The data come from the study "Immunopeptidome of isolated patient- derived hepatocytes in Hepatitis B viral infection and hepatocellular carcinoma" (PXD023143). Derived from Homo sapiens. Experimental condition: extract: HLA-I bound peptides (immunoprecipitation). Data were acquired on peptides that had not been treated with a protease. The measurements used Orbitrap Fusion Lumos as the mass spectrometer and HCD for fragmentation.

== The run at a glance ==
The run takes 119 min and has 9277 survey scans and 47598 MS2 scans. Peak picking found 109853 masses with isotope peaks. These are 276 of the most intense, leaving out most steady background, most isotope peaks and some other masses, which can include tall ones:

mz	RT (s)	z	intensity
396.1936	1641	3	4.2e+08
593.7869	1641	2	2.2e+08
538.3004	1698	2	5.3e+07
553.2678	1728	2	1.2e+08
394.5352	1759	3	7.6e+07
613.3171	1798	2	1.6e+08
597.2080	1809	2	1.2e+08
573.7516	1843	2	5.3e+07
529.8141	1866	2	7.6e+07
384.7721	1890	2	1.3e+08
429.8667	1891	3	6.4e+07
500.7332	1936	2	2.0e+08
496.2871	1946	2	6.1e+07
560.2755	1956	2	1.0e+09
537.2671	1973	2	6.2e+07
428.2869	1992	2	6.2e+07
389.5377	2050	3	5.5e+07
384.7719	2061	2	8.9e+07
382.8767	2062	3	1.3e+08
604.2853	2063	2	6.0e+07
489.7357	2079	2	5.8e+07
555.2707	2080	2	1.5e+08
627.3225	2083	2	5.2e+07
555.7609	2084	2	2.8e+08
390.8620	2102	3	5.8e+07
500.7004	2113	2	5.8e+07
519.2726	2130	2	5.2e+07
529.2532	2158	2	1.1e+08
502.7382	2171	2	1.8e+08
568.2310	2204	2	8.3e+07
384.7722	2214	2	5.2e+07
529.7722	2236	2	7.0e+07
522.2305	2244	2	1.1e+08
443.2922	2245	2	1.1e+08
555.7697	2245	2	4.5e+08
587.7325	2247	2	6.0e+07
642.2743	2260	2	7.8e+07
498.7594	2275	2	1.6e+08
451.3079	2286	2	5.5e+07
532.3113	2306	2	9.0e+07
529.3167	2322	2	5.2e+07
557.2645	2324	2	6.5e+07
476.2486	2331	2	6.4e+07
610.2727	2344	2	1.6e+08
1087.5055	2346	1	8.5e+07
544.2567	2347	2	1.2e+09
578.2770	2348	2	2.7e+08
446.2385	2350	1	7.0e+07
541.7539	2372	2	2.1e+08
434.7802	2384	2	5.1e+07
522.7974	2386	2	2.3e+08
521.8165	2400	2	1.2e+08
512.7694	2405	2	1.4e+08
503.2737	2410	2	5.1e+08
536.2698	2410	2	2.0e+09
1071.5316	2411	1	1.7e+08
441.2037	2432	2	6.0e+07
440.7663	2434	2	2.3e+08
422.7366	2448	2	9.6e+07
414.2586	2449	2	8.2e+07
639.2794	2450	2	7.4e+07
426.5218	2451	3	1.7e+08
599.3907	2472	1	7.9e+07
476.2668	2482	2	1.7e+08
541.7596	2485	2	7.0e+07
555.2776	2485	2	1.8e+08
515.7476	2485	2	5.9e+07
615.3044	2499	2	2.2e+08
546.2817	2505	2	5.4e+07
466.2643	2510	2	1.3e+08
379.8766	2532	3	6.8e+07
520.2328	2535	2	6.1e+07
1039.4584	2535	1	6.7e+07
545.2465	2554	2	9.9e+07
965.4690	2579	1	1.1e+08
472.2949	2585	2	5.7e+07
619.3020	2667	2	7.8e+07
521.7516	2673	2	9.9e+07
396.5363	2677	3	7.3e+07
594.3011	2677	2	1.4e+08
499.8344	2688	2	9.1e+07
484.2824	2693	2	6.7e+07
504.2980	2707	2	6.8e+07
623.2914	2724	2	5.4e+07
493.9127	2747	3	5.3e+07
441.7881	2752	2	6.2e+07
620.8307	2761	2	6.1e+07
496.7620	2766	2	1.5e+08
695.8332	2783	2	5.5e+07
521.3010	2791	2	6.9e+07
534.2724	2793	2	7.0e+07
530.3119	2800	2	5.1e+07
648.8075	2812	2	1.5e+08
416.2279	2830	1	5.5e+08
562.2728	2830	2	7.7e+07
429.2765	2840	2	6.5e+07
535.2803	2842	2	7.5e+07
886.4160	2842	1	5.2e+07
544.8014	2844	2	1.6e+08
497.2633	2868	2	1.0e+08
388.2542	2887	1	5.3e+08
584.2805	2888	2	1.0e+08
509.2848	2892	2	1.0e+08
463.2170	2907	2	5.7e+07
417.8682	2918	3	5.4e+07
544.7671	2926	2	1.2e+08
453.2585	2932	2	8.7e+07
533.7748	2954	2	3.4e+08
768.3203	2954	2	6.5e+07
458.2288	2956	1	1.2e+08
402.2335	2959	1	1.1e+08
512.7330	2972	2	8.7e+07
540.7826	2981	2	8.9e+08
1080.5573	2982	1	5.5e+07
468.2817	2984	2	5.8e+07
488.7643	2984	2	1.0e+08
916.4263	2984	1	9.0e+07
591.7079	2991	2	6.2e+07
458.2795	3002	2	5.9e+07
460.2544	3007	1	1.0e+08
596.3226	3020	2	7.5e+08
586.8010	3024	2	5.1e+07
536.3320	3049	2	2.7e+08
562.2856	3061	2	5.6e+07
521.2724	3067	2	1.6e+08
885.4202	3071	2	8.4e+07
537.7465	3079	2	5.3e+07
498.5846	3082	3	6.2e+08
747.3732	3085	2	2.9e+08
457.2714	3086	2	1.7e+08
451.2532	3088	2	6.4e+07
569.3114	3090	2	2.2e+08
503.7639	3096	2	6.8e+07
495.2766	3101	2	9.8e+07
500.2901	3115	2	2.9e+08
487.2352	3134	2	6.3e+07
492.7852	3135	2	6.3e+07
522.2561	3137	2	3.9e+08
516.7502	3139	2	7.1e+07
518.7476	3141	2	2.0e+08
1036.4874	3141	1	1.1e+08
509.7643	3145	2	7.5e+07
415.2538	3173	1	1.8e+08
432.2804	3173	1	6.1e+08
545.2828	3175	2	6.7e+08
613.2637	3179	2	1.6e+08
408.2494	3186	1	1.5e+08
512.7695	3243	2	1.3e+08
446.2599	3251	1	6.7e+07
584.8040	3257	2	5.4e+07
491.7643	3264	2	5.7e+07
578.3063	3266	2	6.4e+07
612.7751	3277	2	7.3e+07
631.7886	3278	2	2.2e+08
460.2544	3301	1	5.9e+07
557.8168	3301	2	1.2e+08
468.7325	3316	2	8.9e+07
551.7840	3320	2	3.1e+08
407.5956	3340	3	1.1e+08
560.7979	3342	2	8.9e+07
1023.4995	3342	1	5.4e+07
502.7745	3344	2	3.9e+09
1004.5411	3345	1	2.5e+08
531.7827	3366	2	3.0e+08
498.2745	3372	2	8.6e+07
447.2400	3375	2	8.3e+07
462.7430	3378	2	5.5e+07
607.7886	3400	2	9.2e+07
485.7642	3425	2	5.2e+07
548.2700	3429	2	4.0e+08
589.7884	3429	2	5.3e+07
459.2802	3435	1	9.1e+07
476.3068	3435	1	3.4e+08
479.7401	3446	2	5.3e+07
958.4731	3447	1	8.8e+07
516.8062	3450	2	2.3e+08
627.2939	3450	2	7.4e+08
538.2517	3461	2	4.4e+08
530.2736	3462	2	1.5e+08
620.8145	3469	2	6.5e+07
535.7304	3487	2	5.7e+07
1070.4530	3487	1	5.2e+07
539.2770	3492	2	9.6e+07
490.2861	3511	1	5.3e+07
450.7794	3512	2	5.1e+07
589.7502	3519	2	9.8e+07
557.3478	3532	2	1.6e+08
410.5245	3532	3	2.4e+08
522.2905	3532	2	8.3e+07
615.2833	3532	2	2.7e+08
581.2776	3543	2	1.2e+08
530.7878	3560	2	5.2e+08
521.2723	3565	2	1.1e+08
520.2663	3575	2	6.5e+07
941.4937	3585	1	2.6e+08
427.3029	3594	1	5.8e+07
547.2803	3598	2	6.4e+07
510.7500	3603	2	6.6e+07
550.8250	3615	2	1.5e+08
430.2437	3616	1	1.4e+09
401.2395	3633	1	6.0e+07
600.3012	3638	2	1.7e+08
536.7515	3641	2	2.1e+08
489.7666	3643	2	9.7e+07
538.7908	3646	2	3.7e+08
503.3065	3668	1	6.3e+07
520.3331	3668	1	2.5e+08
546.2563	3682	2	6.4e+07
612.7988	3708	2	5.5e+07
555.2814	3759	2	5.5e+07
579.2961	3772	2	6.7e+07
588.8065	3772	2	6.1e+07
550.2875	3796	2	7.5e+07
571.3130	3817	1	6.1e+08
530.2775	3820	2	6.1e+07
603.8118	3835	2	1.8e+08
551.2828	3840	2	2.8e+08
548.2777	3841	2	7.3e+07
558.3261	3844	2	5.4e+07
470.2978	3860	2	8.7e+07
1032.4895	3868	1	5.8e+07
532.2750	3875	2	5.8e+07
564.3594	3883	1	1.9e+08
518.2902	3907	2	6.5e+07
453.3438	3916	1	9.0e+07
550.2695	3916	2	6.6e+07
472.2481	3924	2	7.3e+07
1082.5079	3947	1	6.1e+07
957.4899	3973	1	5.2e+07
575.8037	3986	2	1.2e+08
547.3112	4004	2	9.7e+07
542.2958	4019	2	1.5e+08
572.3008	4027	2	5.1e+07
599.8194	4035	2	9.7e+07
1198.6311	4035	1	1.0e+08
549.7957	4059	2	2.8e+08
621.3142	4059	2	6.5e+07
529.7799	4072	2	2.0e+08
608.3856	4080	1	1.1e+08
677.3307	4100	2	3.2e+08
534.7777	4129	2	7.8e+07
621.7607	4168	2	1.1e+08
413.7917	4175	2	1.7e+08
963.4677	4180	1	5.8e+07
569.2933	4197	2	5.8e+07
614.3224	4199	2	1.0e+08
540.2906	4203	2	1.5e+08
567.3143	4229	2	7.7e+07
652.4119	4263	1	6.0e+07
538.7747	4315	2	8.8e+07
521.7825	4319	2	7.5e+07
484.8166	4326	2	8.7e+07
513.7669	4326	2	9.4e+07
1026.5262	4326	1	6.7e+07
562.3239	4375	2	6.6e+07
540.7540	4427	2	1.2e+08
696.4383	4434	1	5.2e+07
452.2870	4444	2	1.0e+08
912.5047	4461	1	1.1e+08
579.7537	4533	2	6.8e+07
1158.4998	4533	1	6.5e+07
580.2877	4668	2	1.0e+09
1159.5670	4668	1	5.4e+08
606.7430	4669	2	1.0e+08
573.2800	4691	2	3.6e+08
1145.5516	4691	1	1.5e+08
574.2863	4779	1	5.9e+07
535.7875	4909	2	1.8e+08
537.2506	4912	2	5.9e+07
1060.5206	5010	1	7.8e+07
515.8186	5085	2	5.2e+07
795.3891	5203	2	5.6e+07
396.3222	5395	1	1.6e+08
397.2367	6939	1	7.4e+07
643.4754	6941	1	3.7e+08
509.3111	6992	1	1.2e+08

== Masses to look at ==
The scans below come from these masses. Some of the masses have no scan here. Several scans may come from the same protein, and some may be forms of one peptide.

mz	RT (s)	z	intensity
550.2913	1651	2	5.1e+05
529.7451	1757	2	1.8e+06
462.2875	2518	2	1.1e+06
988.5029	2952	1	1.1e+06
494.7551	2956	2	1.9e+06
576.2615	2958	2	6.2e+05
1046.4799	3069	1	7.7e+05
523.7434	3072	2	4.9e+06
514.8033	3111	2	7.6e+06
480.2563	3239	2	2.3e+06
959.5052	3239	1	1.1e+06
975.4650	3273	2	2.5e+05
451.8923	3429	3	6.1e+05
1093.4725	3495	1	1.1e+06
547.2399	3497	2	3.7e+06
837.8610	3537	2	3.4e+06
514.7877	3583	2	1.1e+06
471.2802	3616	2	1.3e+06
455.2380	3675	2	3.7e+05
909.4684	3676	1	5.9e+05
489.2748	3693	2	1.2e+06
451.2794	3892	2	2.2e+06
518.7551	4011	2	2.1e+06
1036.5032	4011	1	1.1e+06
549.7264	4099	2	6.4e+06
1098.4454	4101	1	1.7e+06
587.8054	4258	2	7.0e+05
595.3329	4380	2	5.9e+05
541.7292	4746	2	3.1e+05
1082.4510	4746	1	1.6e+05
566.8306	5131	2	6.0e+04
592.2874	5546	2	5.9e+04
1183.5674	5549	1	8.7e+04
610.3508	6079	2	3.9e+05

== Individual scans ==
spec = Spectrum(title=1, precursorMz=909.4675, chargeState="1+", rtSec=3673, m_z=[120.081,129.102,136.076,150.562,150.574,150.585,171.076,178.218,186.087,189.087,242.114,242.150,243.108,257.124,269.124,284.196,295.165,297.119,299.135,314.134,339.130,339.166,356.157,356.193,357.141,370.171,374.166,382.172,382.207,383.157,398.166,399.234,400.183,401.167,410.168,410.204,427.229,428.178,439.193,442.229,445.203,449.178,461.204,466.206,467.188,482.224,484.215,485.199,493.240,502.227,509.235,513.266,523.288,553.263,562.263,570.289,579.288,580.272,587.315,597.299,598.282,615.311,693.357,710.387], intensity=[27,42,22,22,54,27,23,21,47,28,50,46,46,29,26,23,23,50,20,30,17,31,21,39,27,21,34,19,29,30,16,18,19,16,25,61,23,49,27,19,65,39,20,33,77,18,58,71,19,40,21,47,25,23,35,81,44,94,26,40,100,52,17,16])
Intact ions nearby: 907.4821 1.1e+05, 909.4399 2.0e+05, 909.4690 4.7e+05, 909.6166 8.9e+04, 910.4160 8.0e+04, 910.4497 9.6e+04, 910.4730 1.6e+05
Matched peaks: 295.165 = y2 +LY | 189.087 = b2 +ST | 374.166 = b4 +AN | 445.203 = b5 +A | 502.227 = b6 +G | 615.311 = b7 +L | 356.157 = b4-H2O | 357.141 = b4-NH3 | 428.178 = b5-NH3 | 484.215 = b6-H2O | 485.199 = b6-NH3 | 597.299 = b7-H2O | 598.282 = b7-NH3 | 710.387 = b8-H2O | 587.315 = a7 | 242.150 = int AGL | 243.108 = int NAG | 257.124 = int ANA | 284.196 = int GLL | 356.193 = int NAGL | 136.076 = Y immonium
First choice: STANAGLLY [strong, 95%]
From: RNA helicase aquarius (AQR, O60306)

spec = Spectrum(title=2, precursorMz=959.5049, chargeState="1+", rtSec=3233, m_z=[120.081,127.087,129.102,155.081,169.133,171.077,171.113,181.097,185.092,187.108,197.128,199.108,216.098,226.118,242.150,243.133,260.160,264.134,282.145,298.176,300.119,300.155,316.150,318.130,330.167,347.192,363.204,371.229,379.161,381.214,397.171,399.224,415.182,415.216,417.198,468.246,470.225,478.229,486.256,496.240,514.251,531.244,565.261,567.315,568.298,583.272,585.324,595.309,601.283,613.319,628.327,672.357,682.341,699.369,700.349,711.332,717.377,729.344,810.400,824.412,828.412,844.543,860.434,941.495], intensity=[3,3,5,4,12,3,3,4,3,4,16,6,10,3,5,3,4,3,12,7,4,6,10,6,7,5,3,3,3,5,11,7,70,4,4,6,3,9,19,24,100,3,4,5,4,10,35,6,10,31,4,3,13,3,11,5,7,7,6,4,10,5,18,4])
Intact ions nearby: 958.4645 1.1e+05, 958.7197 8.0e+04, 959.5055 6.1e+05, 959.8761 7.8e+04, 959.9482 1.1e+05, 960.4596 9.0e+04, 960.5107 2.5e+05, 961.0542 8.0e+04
Matched peaks: 260.160 = y2 +QL | 347.192 = y3 +S | 860.434 = y8 | 197.128 = b2 +VP | 298.176 = b3 +T | 399.224 = b4 +T | 514.251 = b5 +D | 613.319 = b6 +V | 700.349 = b7 +S | 828.412 = b8 +Q | 242.150 = y2-H2O | 381.214 = b4-H2O | 496.240 = b5-H2O | 595.309 = b6-H2O | 682.341 = b7-H2O | 810.400 = b8-H2O | 169.133 = a2 | 371.229 = a4 | 486.256 = a5 | 585.324 = a6 | 672.357 = a7 | 941.495 = parent-H2O | 171.113 = int PT-CO | 181.097 = int PT-H2O | 187.108 = int VS | 199.108 = int PT | 216.098 = int SQ | 282.145 = int PTT-H2O | 300.119 = int TTD-H2O | 300.155 = int PTT | 316.150 = int TDV | 318.130 = int TTD | 415.182 = int PTTD | 417.198 = int TTDV | 601.283 = int PTTDVS
First choice: VPTTDVSQL [very strong, 99%]
From: Ankyrin repeat and KH domain-containing protein 1 (ANKHD1, Q8IWZ3)

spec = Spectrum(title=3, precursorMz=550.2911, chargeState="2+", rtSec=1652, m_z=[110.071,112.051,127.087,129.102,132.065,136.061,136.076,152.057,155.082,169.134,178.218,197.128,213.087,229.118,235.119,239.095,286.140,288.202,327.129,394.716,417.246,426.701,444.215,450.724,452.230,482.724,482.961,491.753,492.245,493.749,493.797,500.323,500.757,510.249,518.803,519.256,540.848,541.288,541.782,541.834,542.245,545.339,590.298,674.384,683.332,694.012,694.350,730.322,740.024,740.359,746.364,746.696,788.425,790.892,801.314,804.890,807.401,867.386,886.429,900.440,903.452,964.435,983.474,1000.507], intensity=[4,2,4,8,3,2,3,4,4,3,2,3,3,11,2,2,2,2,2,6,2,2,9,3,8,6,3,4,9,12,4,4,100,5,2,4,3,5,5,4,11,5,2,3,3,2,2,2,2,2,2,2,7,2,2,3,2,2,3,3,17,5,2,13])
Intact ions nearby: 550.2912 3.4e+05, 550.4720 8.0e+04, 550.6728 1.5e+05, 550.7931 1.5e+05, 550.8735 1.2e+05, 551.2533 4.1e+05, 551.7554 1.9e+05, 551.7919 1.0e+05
Matched peaks: 288.202 = y2 +RL | 417.246 = y3 +E | 545.339 = y4 +K | 674.384 = y5 +E | 788.425 = y6 +N | 394.716 = y6++ | 903.452 = y7 +D | 452.230 = y7++ | 1000.507 = y8 +P | 500.757 = y8++ | 197.128 = b2 +VP | 683.332 = b6 | 886.429 = y7-NH3 | 983.474 = y8-NH3 | 491.753 = y8-H2O++ | 492.245 = y8-NH3++ | 169.134 = a2 | 541.288 = parent-H2O++ | 541.782 = parent-NH3++ | 213.087 = int PD | 327.129 = int PDN
First choice: VPDNEKERL [very strong, 99%]
From: General transcription factor II-I repeat domain-containing protein 2A (GTF2IRD2, Q86UP8) (or a close relative)

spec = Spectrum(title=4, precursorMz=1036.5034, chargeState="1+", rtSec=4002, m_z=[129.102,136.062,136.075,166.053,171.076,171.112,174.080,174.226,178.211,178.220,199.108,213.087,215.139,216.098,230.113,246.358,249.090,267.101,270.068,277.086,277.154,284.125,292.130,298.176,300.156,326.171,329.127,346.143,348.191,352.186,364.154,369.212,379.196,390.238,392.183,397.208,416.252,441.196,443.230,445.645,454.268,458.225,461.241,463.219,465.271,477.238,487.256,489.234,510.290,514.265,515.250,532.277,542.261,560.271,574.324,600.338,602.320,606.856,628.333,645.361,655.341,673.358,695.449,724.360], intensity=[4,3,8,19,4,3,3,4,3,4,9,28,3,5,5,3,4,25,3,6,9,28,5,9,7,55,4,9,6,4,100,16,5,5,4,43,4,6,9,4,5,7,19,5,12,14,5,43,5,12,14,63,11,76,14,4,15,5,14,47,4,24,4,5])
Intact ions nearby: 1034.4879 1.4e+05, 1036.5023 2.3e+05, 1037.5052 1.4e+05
Matched peaks: 166.053 = y1 +M[Oxidation] | 267.101 = y2 +T | 364.154 = y3 +P | 477.238 = y4 +I | 284.125 = b3 +APD | 397.208 = b4 +L | 560.271 = b5 +Y | 673.358 = b6 +I | 249.090 = y2-H2O | 300.156 = y3-CH4SO | 346.143 = y3-H2O | 379.196 = b4-H2O | 542.261 = b5-H2O | 655.341 = b6-H2O | 369.212 = a4 | 532.277 = a5 | 645.361 = a6 | 326.171 = int PDL | 390.238 = int LYI | 392.183 = int DLY | 489.234 = int PDLY | 602.320 = int PDLYI | 136.075 = Y immonium
First choice: APDLYIPTM[Oxidation] [very strong, 99%]
From: Protein YIF1A (YIF1A, O95070)

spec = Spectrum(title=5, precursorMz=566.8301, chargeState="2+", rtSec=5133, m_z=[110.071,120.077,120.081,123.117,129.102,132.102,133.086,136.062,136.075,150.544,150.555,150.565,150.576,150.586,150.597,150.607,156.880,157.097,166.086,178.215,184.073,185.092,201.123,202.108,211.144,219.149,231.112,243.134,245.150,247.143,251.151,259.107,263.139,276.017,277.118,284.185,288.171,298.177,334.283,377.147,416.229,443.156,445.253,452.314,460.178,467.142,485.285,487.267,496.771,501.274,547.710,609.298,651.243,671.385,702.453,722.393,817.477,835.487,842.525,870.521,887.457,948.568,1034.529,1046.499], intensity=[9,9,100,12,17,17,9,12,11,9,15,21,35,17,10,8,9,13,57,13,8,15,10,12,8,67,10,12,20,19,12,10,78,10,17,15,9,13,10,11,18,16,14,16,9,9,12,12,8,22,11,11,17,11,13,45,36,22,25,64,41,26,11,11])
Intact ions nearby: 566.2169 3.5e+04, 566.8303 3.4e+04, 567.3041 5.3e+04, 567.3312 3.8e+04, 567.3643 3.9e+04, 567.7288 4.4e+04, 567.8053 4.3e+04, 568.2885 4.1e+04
Matched peaks: 166.086 = y1 +F | 263.139 = y2 +P | 722.393 = y6 | 835.487 = y7 +I | 948.568 = y8 +L | 185.092 = b2 +SP | 298.177 = b3 +L | 870.521 = b8 | 157.097 = a2 | 842.525 = a8 | 120.081 = F immonium
First choice: SPLIGRFVPF [very strong, 99%]
From: Sideroflexin-1 (SFXN1, Q9H9B4)
Probable co-eluting peptide: VFDTAIAHLF/2 at m/z 567.30, with 247.143 = b2 | 416.229 = y3 | 487.267 = y4 | 671.385 = y6 | 887.457 = y8 | 1034.529 = y9

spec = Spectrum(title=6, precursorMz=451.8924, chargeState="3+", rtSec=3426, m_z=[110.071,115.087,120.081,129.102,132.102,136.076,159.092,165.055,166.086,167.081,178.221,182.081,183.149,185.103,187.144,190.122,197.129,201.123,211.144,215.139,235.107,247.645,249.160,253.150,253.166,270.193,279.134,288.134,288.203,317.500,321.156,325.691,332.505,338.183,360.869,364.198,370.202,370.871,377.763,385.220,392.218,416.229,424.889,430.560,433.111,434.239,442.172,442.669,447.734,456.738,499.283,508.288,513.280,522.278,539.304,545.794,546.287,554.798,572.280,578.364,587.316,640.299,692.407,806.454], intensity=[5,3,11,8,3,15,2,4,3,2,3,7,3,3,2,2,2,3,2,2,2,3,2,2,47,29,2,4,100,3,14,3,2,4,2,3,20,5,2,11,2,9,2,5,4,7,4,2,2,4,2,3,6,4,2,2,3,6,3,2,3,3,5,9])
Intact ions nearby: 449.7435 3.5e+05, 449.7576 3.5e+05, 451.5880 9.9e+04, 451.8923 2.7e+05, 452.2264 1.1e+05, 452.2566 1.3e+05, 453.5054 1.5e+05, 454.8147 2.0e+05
Matched peaks: 182.081 = y1 +Y | 270.193 = b2 +RL | 385.220 = b3 +D | 522.278 = b4 +H | 325.691 = b5++ +K | 456.738 = b7++ +FD | 513.280 = b8++ +L | 640.299 = y5-CH4SO | 253.166 = b2-NH3 | 447.734 = b7-H2O++ | 430.560 = parent-CH4SO+++ | 110.071 = H immonium | 120.081 = F immonium | 136.076 = Y immonium
First choice: RLDHKFDLM[Oxidation]Y [strong, 95%]
From: Tubulin alpha-1A chain (TUBA1A, Q71U36) (or a close relative)

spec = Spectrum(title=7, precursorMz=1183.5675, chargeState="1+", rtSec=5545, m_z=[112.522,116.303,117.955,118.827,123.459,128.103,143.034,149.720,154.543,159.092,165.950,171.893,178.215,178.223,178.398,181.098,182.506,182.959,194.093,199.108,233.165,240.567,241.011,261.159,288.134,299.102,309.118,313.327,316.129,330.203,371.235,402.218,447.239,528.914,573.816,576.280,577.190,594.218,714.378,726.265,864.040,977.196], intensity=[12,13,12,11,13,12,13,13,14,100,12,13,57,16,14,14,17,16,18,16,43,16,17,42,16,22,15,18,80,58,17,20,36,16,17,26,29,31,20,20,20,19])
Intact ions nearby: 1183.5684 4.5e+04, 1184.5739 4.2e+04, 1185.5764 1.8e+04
Matched peaks: 330.203 = y3 +PTL | 261.159 = b2 +FI | 447.239 = b3 +W | 576.280 = b4 +E | 233.165 = a2 | 594.218 = int WEYD | 159.092 = W immonium
First choice: FIWEYDPTL [very strong, 98%]
From: Ras-related and estrogen-regulated growth inhibitor (RERG, Q96A58)

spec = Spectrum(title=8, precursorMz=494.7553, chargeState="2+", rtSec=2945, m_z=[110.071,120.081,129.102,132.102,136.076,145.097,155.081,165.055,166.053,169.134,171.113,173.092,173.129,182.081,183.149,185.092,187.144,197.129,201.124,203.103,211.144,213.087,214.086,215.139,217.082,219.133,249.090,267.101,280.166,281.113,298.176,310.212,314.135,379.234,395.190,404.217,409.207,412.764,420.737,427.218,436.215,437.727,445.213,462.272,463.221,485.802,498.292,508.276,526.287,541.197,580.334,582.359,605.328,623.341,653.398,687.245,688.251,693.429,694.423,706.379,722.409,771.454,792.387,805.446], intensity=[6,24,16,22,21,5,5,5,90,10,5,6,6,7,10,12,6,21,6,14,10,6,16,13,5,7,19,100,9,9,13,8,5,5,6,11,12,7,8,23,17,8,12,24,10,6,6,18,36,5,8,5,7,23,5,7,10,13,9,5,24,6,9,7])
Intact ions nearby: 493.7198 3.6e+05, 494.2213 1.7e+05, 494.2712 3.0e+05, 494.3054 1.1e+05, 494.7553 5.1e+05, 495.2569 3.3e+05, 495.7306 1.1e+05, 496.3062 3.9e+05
Matched peaks: 166.053 = y1 +M[Oxidation] | 267.101 = y2 +T | 463.221 = y4 +PV | 792.387 = y7 +LSE | 197.129 = b2 +VP | 310.212 = b3 +L | 526.287 = b5 +SE | 623.341 = b6 +P | 722.409 = b7 +V | 203.103 = y2-CH4SO | 249.090 = y2-H2O | 445.213 = y4-H2O | 379.234 = b4-H2O | 508.276 = b5-H2O | 605.328 = b6-H2O | 805.446 = b8-H2O | 169.134 = a2 | 498.292 = a5 | 173.129 = int LS-CO | 183.149 = int PL-CO | 201.124 = int LS | 211.144 = int PL | 217.082 = int SE | 280.166 = int PLS-H2O | 298.176 = int PLS | 314.135 = int SEP | 427.218 = int PLSE
First choice: VPLSEPVTM[Oxidation] [strong, 95%]
From: RNA helicase aquarius (AQR, O60306)

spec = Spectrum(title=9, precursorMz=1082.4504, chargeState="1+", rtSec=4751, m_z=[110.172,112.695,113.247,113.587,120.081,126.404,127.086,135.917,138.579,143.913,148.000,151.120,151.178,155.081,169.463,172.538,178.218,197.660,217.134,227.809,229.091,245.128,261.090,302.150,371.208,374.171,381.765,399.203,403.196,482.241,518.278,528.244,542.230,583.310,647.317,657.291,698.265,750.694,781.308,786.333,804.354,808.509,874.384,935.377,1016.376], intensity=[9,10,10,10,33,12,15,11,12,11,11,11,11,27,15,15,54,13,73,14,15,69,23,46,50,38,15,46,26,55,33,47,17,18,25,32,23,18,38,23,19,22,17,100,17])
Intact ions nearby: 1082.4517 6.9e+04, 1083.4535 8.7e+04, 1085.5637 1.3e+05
Matched peaks: 781.308 = y6 | 935.377 = y8 +PG | 245.128 = b2 +FP | 302.150 = b3 +G | 399.203 = b4 +P | 804.354 = b7 +FEE | 261.090 = y2-H2O | 217.134 = a2 | 371.208 = a4 | 374.171 = int PFE | 528.244 = int PGPFE | 657.291 = int PGPFEE | 120.081 = F immonium
First choice: FPGPFEEEM [very strong, 98%]
From: Acid ceramidase (ASAH1, Q13510)

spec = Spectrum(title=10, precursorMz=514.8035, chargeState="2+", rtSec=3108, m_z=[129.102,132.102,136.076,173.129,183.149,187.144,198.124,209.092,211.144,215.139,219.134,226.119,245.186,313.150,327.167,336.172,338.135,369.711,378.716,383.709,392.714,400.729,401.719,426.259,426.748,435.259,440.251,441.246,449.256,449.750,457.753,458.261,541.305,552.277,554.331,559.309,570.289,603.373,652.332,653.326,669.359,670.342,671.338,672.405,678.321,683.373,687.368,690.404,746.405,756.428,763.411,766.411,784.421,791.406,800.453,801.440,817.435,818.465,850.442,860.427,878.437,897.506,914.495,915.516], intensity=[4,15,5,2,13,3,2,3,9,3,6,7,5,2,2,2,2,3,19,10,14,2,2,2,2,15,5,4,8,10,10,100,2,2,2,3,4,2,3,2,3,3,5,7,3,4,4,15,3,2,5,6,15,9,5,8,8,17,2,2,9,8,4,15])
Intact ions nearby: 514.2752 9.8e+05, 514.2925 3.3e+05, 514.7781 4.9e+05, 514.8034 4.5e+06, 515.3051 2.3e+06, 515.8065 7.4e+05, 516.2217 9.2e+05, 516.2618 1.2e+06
Matched peaks: 132.102 = y1 +L | 245.186 = y2 +L | 603.373 = y5 +KET | 690.404 = y6 +S | 818.465 = y7 +Q | 915.516 = y8 +P | 458.261 = y8++ | 211.144 = b2 +LP | 554.331 = b5 +QSK | 683.373 = b6 +E | 784.421 = b7 +T | 392.714 = b7++ | 897.506 = b8 +L | 449.256 = b8++ | 800.453 = y7-H2O | 801.440 = y7-NH3 | 400.729 = y7-H2O++ | 449.750 = y8-NH3++ | 766.411 = b7-H2O | 383.709 = b7-H2O++ | 440.251 = b8-H2O++ | 183.149 = a2 | 756.428 = a7 | 187.144 = int TL-CO | 198.124 = int PQ-CO | 215.139 = int TL | 226.119 = int PQ | 313.150 = int PQS | 441.246 = int PQSK | 570.289 = int PQSKE | 671.338 = int PQSKET
First choice: LPQSKETLL [very strong, 99%]
From: Mediator of RNA polymerase II transcription subunit 22 (MED22, Q15528)

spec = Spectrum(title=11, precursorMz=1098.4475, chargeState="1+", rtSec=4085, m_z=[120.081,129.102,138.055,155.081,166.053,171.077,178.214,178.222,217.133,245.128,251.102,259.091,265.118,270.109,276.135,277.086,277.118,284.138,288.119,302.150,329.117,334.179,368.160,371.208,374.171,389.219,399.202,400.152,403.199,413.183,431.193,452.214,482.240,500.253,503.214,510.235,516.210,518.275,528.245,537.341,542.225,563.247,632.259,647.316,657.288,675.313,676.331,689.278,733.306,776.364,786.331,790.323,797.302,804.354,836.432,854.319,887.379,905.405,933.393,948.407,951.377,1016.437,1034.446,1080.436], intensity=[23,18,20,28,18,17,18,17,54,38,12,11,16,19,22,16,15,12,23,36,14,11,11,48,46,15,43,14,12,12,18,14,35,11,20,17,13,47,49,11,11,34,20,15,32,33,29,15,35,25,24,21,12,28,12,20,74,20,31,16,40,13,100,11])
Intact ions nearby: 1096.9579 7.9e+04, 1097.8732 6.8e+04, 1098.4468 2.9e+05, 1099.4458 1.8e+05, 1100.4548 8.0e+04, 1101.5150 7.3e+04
Relative to scan 9, the neutral mass is about 16.00 Da heavier. Recurring here: scan 9's b2, b3, b4 and b7. Moved by the same mass: that scan's y6 to 797.302, y8 to 951.377.
Matched peaks: 166.053 = y1 +M[Oxidation] | 797.302 = y6 | 854.319 = y7 +G | 951.377 = y8 +P | 245.128 = b2 +FP | 302.150 = b3 +G | 399.202 = b4 +P | 675.313 = b6 +FE | 804.354 = b7 +E | 933.393 = b8 +E | 277.086 = y2-H2O | 733.306 = y6-CH4SO | 790.323 = y7-CH4SO | 887.379 = y8-CH4SO | 217.133 = a2 | 371.208 = a4 | 647.316 = a6 | 776.364 = a7 | 905.405 = a8 | 1034.446 = parent-CH4SO | 1080.436 = parent-H2O | 374.171 = int PFE | 431.193 = int GPFE | 503.214 = int PFEE | 528.245 = int PGPFE | 632.259 = int PFEEE | 657.288 = int PGPFEE | 120.081 = F immonium
First choice: FPGPFEEEM[Oxidation] [strong, 90%]; or FPGPEFEEM[Oxidation] [very weak, 10%]
From: Acid ceramidase (ASAH1, Q13510)

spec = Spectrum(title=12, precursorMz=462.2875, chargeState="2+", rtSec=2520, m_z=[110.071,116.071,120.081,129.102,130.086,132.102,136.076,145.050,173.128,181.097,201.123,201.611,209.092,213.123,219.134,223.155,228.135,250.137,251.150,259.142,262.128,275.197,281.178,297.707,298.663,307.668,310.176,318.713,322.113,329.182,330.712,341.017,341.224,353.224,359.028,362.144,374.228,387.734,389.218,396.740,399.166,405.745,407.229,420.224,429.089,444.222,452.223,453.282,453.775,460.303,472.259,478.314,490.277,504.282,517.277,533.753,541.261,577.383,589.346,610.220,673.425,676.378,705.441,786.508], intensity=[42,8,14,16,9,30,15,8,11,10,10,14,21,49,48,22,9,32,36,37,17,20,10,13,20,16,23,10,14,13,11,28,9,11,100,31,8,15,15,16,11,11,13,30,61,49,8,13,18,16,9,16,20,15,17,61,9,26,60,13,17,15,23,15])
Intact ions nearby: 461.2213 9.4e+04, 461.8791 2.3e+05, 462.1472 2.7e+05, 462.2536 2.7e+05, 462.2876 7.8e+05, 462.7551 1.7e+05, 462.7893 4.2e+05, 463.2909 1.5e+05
Matched peaks: 132.102 = y1 +L | 219.134 = y2 +S | 673.425 = y6 | 786.508 = y7 +L | 251.150 = b2 +HL | 478.314 = b4 +KV | 577.383 = b5 +V | 705.441 = b6 +Q | 353.224 = b6++ | 396.740 = b7++ +S | 201.123 = y2-H2O | 329.182 = y3-H2O | 460.303 = b4-H2O | 387.734 = b7-H2O++ | 223.155 = a2 | 453.282 = parent-H2O++ | 453.775 = parent-NH3++ | 110.071 = H immonium
First choice: HLKVVQSL [very strong, 99%]
From: Protein fem-1 homolog C (FEM1C, Q96JP0)

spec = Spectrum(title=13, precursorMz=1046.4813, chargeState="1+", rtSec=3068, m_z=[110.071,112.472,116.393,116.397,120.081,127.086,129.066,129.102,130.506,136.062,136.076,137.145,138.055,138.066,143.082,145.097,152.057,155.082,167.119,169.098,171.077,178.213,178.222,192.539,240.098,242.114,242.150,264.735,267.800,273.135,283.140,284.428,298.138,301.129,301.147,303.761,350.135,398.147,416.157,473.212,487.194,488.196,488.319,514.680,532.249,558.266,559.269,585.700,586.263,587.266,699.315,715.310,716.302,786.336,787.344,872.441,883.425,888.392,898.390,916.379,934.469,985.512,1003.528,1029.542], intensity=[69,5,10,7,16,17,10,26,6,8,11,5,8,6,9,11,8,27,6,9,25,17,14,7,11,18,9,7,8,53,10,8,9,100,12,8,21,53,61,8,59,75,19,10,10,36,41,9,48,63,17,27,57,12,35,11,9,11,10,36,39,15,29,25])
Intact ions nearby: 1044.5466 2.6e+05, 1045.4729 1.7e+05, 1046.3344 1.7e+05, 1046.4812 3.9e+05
Matched peaks: 301.129 = b2 +HY | 416.157 = b3 +D | 487.194 = b4 +A | 586.263 = b5 +V | 715.310 = b6 +E | 786.336 = b7 +A | 273.135 = a2 | 558.266 = a5 | 350.135 = int YDA | 110.071 = H immonium | 136.076 = Y immonium
First choice: HYDAVEAEL [very strong, 99%]
From: Protein FAM50B (FAM50B, Q9Y247) (or a close relative)

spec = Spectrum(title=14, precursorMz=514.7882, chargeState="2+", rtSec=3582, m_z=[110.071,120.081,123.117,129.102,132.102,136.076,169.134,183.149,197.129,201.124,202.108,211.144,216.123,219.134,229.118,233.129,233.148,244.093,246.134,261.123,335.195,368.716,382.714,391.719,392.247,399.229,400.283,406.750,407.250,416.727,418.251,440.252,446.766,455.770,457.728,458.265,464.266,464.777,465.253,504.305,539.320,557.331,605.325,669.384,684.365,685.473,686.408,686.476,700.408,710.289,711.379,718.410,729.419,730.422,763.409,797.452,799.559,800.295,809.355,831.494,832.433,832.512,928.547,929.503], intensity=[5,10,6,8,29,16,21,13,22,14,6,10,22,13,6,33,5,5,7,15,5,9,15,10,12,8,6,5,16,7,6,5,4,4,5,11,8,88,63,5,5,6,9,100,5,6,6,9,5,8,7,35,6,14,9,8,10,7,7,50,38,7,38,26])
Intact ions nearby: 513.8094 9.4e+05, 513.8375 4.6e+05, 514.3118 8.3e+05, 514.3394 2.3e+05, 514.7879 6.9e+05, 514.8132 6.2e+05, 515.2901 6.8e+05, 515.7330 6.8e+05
Matched peaks: 669.384 = y5 | 335.195 = y5++ | 416.727 = y6++ +Y | 929.503 = y7 +P | 465.253 = y7++ | 197.129 = b2 +VP | 169.134 = a2 | 407.250 = int RIH | 504.305 = int PRIH | 110.071 = H immonium | 120.081 = F immonium | 136.076 = Y immonium
First choice: VPYPRIHF [strong, 90%]
From: Tubulin alpha-1A chain (TUBA1A, Q71U36) (or a close relative)

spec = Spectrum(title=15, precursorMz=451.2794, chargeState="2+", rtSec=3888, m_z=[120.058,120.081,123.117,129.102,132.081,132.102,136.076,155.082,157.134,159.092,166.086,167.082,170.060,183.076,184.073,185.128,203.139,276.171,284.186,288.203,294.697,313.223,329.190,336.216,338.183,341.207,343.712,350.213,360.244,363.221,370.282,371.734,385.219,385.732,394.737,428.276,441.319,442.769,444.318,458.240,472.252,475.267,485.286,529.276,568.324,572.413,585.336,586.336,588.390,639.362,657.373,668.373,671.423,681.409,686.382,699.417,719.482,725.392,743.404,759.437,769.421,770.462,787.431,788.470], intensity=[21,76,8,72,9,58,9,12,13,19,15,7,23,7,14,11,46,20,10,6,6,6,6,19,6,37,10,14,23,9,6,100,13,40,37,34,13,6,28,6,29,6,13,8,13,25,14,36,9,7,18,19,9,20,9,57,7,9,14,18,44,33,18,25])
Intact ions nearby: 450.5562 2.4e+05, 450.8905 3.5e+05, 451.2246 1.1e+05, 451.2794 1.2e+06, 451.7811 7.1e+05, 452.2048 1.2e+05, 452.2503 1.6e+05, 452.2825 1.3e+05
Matched peaks: 132.102 = y1 +L | 203.139 = y2 +A | 444.318 = y4 +KL | 572.413 = y5 +K | 719.482 = y6 +F | 360.244 = y6++ | 183.076 = b2 +[Gln->pyro-Glu]-QA | 458.240 = b4 +FK | 586.336 = b5 +K | 699.417 = b6 +L | 350.213 = b6++ | 770.462 = b7 +A | 385.732 = b7++ | 185.128 = y2-H2O | 568.324 = b5-H2O | 681.409 = b6-H2O | 341.207 = b6-H2O++ | 155.082 = a2 | 671.423 = a6 | 442.769 = parent-NH3++ | 276.171 = int FK | 313.223 = int KLA | 370.282 = int KKL | 441.319 = int KKLA | 120.081 = F immonium
First choice: [Gln->pyro-Glu]-QAFKKLAL [very strong, 99%]
From: DnaJ homolog subfamily C member 10 (DNAJC10, Q8IXB1)

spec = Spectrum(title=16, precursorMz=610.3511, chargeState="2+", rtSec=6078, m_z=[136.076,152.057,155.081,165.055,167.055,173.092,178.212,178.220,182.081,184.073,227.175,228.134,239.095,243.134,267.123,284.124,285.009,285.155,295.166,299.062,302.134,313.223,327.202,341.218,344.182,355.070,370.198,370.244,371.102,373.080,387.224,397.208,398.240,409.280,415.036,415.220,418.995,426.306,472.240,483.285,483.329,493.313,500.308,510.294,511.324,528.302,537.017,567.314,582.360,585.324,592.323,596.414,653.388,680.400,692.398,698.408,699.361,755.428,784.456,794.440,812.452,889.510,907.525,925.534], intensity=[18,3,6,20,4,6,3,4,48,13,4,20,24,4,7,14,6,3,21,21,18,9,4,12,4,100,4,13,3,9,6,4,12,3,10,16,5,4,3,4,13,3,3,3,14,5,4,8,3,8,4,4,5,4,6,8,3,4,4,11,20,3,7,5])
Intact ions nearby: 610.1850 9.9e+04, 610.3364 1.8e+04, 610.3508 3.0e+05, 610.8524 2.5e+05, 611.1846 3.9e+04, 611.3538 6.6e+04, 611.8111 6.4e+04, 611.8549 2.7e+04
Matched peaks: 182.081 = y1 +Y | 295.166 = y2 +L | 692.398 = y7 | 173.092 = b2 +AT | 302.134 = b3 +E | 415.220 = b4 +L | 528.302 = b5 +L | 585.324 = b6 +G | 698.408 = b7 +L | 755.428 = b8 +G | 812.452 = b9 +G | 925.534 = b10 +L | 155.081 = b2-H2O | 284.124 = b3-H2O | 397.208 = b4-H2O | 510.294 = b5-H2O | 567.314 = b6-H2O | 680.400 = b7-H2O | 794.440 = b9-H2O | 907.525 = b10-H2O | 387.224 = a4 | 500.308 = a5 | 784.456 = a9 | 228.134 = int GLG | 285.155 = int GLGG | 341.218 = int LGLG | 344.182 = int TEL | 136.076 = Y immonium
First choice: ATELLGLGGLLY [very strong, 99%]
From: Zinc finger MYM-type protein 3 (ZMYM3, Q14202)

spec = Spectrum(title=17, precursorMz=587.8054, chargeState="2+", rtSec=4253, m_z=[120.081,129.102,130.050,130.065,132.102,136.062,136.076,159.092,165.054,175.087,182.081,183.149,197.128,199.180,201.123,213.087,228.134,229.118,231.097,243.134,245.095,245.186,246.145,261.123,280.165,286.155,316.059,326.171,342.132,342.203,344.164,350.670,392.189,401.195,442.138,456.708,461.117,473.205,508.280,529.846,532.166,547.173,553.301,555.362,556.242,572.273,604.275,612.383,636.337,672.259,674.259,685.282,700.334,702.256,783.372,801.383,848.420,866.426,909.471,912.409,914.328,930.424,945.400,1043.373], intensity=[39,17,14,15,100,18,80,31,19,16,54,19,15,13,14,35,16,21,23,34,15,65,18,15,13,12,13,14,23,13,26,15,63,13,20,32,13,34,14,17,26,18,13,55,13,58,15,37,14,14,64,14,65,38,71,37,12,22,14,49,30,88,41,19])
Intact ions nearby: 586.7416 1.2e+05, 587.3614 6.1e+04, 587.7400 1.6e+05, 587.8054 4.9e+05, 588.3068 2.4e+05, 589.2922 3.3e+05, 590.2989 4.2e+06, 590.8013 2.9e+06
Matched peaks: 132.102 = y1 +L | 245.186 = y2 +L | 245.095 = b2 +M[Oxidation]P | 344.164 = b3 +V | 473.205 = b4 +E | 572.273 = b5 +V | 700.334 = b6 +Q | 801.383 = b7 +T | 930.424 = b8 +E | 280.165 = b3-CH4SO | 508.280 = b5-CH4SO | 636.337 = b6-CH4SO | 783.372 = b7-H2O | 866.426 = b8-CH4SO | 912.409 = b8-H2O | 326.171 = int PVE | 553.301 = int PVEVQ
First choice: M[Oxidation]PVEVQTELL [very strong, 98%]
From: Zinc finger protein 131 (ZNF131, P52739)

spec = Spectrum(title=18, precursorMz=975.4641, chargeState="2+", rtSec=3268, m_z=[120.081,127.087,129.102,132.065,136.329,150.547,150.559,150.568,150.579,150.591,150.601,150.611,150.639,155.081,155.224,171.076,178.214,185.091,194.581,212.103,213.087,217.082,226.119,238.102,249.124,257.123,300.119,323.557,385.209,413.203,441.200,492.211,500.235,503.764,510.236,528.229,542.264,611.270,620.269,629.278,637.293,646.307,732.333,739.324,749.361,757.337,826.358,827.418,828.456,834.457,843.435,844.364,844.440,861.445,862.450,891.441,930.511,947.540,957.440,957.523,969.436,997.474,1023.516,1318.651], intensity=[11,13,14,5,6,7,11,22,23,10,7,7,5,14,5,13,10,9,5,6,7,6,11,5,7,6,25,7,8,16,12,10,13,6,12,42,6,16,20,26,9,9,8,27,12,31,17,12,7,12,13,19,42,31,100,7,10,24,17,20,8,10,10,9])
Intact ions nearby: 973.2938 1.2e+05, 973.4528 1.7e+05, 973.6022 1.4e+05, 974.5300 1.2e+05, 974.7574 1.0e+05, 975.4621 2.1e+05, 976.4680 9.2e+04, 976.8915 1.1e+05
Matched peaks: none
First choice: no reliable match

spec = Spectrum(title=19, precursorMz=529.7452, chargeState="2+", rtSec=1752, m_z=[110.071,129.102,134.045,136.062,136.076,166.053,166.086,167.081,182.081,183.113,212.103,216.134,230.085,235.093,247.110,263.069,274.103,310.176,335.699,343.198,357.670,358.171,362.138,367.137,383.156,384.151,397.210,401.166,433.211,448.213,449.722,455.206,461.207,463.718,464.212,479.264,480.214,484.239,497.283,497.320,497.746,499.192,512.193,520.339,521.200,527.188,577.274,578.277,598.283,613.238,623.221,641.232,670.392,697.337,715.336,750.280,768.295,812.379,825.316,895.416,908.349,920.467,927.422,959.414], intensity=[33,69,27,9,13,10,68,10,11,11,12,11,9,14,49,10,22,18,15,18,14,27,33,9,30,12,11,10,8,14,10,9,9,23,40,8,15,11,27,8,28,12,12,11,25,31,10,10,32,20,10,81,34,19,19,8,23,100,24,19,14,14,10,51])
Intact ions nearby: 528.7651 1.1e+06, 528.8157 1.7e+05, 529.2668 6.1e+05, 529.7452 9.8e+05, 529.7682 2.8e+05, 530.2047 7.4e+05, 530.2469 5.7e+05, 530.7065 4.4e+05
Matched peaks: 182.081 = y1 +Y | 310.176 = y2 +K | 397.210 = y3 +S | 484.239 = y4 +S | 598.283 = y5 +N | 812.379 = y7 +DV | 959.414 = y8 +M[Oxidation] | 480.214 = y8++ | 247.110 = b2 +VM[Oxidation] | 362.138 = b3 +D | 461.207 = b4 +V | 895.416 = y8-CH4SO | 448.213 = y8-CH4SO++ | 183.113 = b2-CH4SO | 433.211 = a4 | 497.746 = parent-CH4SO++ | 136.076 = Y immonium
First choice: VM[Oxidation]DVNSSKY [very strong, 99%]
From: Ankyrin repeat and KH domain-containing protein 1 (ANKHD1, Q8IWZ3)

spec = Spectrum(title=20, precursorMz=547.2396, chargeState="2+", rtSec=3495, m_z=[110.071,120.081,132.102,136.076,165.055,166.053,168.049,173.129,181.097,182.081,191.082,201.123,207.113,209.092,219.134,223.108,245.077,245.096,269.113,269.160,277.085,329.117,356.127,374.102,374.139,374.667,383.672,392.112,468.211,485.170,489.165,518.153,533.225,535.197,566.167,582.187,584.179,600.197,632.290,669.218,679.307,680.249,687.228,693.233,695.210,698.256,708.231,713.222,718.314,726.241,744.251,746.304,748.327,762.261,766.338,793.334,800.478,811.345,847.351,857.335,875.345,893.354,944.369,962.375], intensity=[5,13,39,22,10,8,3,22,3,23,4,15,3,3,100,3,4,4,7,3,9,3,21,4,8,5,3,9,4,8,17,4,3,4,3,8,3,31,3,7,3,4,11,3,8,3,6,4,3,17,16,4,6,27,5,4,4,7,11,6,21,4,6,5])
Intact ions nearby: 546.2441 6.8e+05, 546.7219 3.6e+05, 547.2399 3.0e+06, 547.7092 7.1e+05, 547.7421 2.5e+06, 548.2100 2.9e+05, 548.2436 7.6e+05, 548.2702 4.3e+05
Matched peaks: 132.102 = y1 +L | 219.134 = y2 +S | 374.139 = b3 +EPM[Oxidation] | 762.261 = b7 | 875.345 = b8 +I | 962.375 = b9 +S | 201.123 = y2-H2O | 209.092 = b2-H2O | 356.127 = b3-H2O | 485.170 = b4-H2O | 600.197 = b5-H2O | 687.228 = b6-H2O | 744.251 = b7-H2O | 811.345 = b8-CH4SO | 857.335 = b8-H2O | 944.369 = b9-H2O | 847.351 = a8 | 245.077 = int ED | 245.096 = int PM[Oxidation] | 277.085 = int M[Oxidation]E | 374.102 = int M[Oxidation]ED-H2O | 392.112 = int M[Oxidation]ED | 489.165 = int PM[Oxidation]ED
First choice: EPM[Oxidation]EDSGISL [strong, 90%]
From: General transcription factor II-I repeat domain-containing protein 2A (GTF2IRD2, Q86UP8) (or a close relative)

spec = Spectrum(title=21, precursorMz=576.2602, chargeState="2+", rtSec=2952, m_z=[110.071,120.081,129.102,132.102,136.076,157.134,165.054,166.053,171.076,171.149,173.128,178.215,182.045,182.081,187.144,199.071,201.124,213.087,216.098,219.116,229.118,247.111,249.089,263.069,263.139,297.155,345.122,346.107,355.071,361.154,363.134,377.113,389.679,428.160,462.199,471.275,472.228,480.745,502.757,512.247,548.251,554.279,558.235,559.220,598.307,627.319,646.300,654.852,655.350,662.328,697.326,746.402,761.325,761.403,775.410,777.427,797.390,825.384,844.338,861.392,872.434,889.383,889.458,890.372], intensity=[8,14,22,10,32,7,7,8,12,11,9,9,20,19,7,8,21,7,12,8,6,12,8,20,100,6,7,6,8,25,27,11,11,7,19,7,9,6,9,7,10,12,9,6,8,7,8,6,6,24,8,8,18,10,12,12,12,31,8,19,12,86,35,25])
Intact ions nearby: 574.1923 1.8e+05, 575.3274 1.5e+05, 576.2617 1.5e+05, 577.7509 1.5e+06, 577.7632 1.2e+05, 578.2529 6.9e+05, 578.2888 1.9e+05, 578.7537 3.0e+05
Matched peaks: 263.139 = y2 +PF | 662.328 = y5 +RDQ | 775.410 = y6 +I | 889.458 = y7 +N | 263.069 = b2 +DM[Oxidation] | 377.113 = b3 +N | 646.300 = b5 +IR | 761.325 = b6 +D | 889.383 = b7 +Q | 872.434 = y7-NH3 | 199.071 = b2-CH4SO | 697.326 = b6-CH4SO | 825.384 = b7-CH4SO | 861.392 = a7 | 120.081 = F immonium
First choice: DM[Oxidation]NIRDQPF [very strong, 99%]
From: Corepressor interacting with RBPJ 1 (CIR1, Q86X95)

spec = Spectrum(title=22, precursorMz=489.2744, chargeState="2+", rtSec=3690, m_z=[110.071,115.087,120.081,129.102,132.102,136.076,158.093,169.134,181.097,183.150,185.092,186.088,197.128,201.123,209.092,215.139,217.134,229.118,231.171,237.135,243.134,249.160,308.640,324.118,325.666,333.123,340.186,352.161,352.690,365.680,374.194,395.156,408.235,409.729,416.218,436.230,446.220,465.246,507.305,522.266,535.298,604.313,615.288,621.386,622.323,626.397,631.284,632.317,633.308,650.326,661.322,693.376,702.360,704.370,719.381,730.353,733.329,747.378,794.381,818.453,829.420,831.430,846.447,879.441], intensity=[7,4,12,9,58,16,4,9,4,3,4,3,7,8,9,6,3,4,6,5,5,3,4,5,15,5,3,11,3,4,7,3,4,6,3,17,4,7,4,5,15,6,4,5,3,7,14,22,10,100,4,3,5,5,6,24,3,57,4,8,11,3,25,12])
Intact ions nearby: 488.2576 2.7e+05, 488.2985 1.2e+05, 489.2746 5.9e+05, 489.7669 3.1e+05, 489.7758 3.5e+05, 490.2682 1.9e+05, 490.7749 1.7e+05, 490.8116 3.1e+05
Matched peaks: 132.102 = y1 +L | 231.171 = y2 +V | 186.088 = b2 +NA | 436.230 = b4 +LH | 535.298 = b5 +V | 650.326 = b6 +D | 325.666 = b6++ | 747.378 = b7 +P | 374.194 = b7++ | 846.447 = b8 +V | 632.317 = b6-H2O | 730.353 = b7-NH3 | 365.680 = b7-NH3++ | 829.420 = b8-NH3 | 158.093 = a2 | 408.235 = a4 | 507.305 = a5 | 719.381 = a7 | 818.453 = a8 | 169.134 = int PV-CO | 197.128 = int PV | 237.135 = int HV | 352.161 = int HVD | 465.246 = int LHVD | 110.071 = H immonium
First choice: NALHVDPVL [very strong, 99%]
From: Sodium/hydrogen exchanger 8 (SLC9A8, Q9Y2E8)

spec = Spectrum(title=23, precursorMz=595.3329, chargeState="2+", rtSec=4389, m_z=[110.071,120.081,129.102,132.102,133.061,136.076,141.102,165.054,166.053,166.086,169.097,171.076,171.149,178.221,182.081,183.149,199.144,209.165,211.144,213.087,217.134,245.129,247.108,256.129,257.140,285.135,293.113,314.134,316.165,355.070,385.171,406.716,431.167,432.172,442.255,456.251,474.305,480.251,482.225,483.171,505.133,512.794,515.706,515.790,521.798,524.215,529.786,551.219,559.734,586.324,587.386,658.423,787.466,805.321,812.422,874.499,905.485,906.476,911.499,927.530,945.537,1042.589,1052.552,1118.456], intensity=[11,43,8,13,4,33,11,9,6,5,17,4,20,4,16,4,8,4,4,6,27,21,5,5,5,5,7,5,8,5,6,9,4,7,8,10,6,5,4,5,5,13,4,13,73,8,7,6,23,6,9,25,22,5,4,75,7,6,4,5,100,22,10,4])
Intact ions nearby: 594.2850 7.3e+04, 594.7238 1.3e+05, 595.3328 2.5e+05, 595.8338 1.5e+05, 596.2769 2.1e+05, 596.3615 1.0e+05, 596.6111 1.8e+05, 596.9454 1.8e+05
Matched peaks: 132.102 = y1 +L | 474.305 = y4 +RSV | 587.386 = y5 +L | 658.423 = y6 +A | 787.466 = y7 +E | 874.499 = y8 +S | 945.537 = y9 +A | 1042.589 = y10 +P | 521.798 = y10++ | 245.129 = b2 +FP | 316.165 = b3 +A | 480.251 = b9++ | 529.786 = b10++ +V | 927.530 = y9-H2O | 512.794 = y10-H2O++ | 217.134 = a2 | 586.324 = parent-H2O++ | 141.102 = int PA-CO | 169.097 = int PA | 256.129 = int PAS | 385.171 = int PASE | 120.081 = F immonium
First choice: FPASEALRSVL [very strong, 99%]
From: Trans-1,2-dihydrobenzene-1,2-diol dehydrogenase (DHDH, Q9UQ10)

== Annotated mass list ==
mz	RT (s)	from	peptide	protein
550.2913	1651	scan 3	VPDNEKERL	GTF2IRD2 (or a close relative)
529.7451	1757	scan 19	VM[Oxidation]DVNSSKY	ANKHD1
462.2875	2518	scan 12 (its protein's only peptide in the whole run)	HLKVVQSL	FEM1C (rests on one peptide)
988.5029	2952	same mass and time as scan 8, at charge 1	VPLSEPVTM[Oxidation]	AQR
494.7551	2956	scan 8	VPLSEPVTM[Oxidation]	AQR
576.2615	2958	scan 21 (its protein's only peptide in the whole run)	DM[Oxidation]NIRDQPF	CIR1 (rests on one peptide)
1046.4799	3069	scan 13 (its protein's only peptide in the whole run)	HYDAVEAEL	FAM50B (or a close relative) (rests on one peptide)
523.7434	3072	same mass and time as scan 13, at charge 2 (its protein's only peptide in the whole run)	HYDAVEAEL	FAM50B (or a close relative) (rests on one peptide)
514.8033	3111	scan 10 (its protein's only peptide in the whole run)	LPQSKETLL	MED22 (rests on one peptide)
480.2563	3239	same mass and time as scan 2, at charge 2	VPTTDVSQL	ANKHD1
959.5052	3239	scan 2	VPTTDVSQL	ANKHD1
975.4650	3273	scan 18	unknown	-
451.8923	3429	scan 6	RLDHKFDLM[Oxidation]Y	TUBA1A (or a close relative)
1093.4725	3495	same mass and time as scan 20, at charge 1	EPM[Oxidation]EDSGISL	GTF2IRD2 (or a close relative)
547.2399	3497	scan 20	EPM[Oxidation]EDSGISL	GTF2IRD2 (or a close relative)
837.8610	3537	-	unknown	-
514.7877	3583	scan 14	VPYPRIHF	TUBA1A (or a close relative)
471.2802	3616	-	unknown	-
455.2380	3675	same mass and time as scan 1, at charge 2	STANAGLLY	AQR
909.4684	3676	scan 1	STANAGLLY	AQR
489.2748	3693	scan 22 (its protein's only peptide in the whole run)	NALHVDPVL	SLC9A8 (rests on one peptide)
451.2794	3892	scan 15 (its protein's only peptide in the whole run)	[Gln->pyro-Glu]-QAFKKLAL	DNAJC10 (rests on one peptide)
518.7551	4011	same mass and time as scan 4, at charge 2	APDLYIPTM[Oxidation]	YIF1A
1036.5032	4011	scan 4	APDLYIPTM[Oxidation]	YIF1A
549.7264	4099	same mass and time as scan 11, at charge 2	FPGPFEEEM[Oxidation]	ASAH1
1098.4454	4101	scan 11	FPGPFEEEM[Oxidation]	ASAH1
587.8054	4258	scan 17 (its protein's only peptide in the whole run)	M[Oxidation]PVEVQTELL	ZNF131 (rests on one peptide)
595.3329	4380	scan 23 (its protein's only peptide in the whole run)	FPASEALRSVL	DHDH (rests on one peptide)
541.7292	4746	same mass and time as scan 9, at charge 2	FPGPFEEEM	ASAH1
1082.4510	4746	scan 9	FPGPFEEEM	ASAH1
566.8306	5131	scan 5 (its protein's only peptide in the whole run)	SPLIGRFVPF	SFXN1 (rests on one peptide)
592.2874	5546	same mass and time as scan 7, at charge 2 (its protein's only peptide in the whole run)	FIWEYDPTL	RERG (rests on one peptide)
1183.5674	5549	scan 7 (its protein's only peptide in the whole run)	FIWEYDPTL	RERG (rests on one peptide)
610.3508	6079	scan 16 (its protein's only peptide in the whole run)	ATELLGLGGLLY	ZMYM3 (rests on one peptide)

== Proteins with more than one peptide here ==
- Scans 1 and 8: 2 peptides of RNA helicase aquarius (AQR, O60306). These scans cover residues 236-244 and 1167-1175 of its 1485 residues.
- Scans 2 and 19: 2 peptides of Ankyrin repeat and KH domain-containing protein 1 (ANKHD1, Q8IWZ3). These scans cover residues 697-705 and 1617-1625 of its 2542 residues.
- Scans 3 and 20: 2 peptides of General transcription factor II-I repeat domain-containing protein 2A (GTF2IRD2, Q86UP8). These scans cover residues 218-227 and 315-323 of its 949 residues. Each could also come from a close relative.
- Scans 6 and 14: 2 peptides of Tubulin alpha-1A chain (TUBA1A, Q71U36). These scans cover residues 260-267 and 390-399 of its 451 residues. Each could also come from a close relative.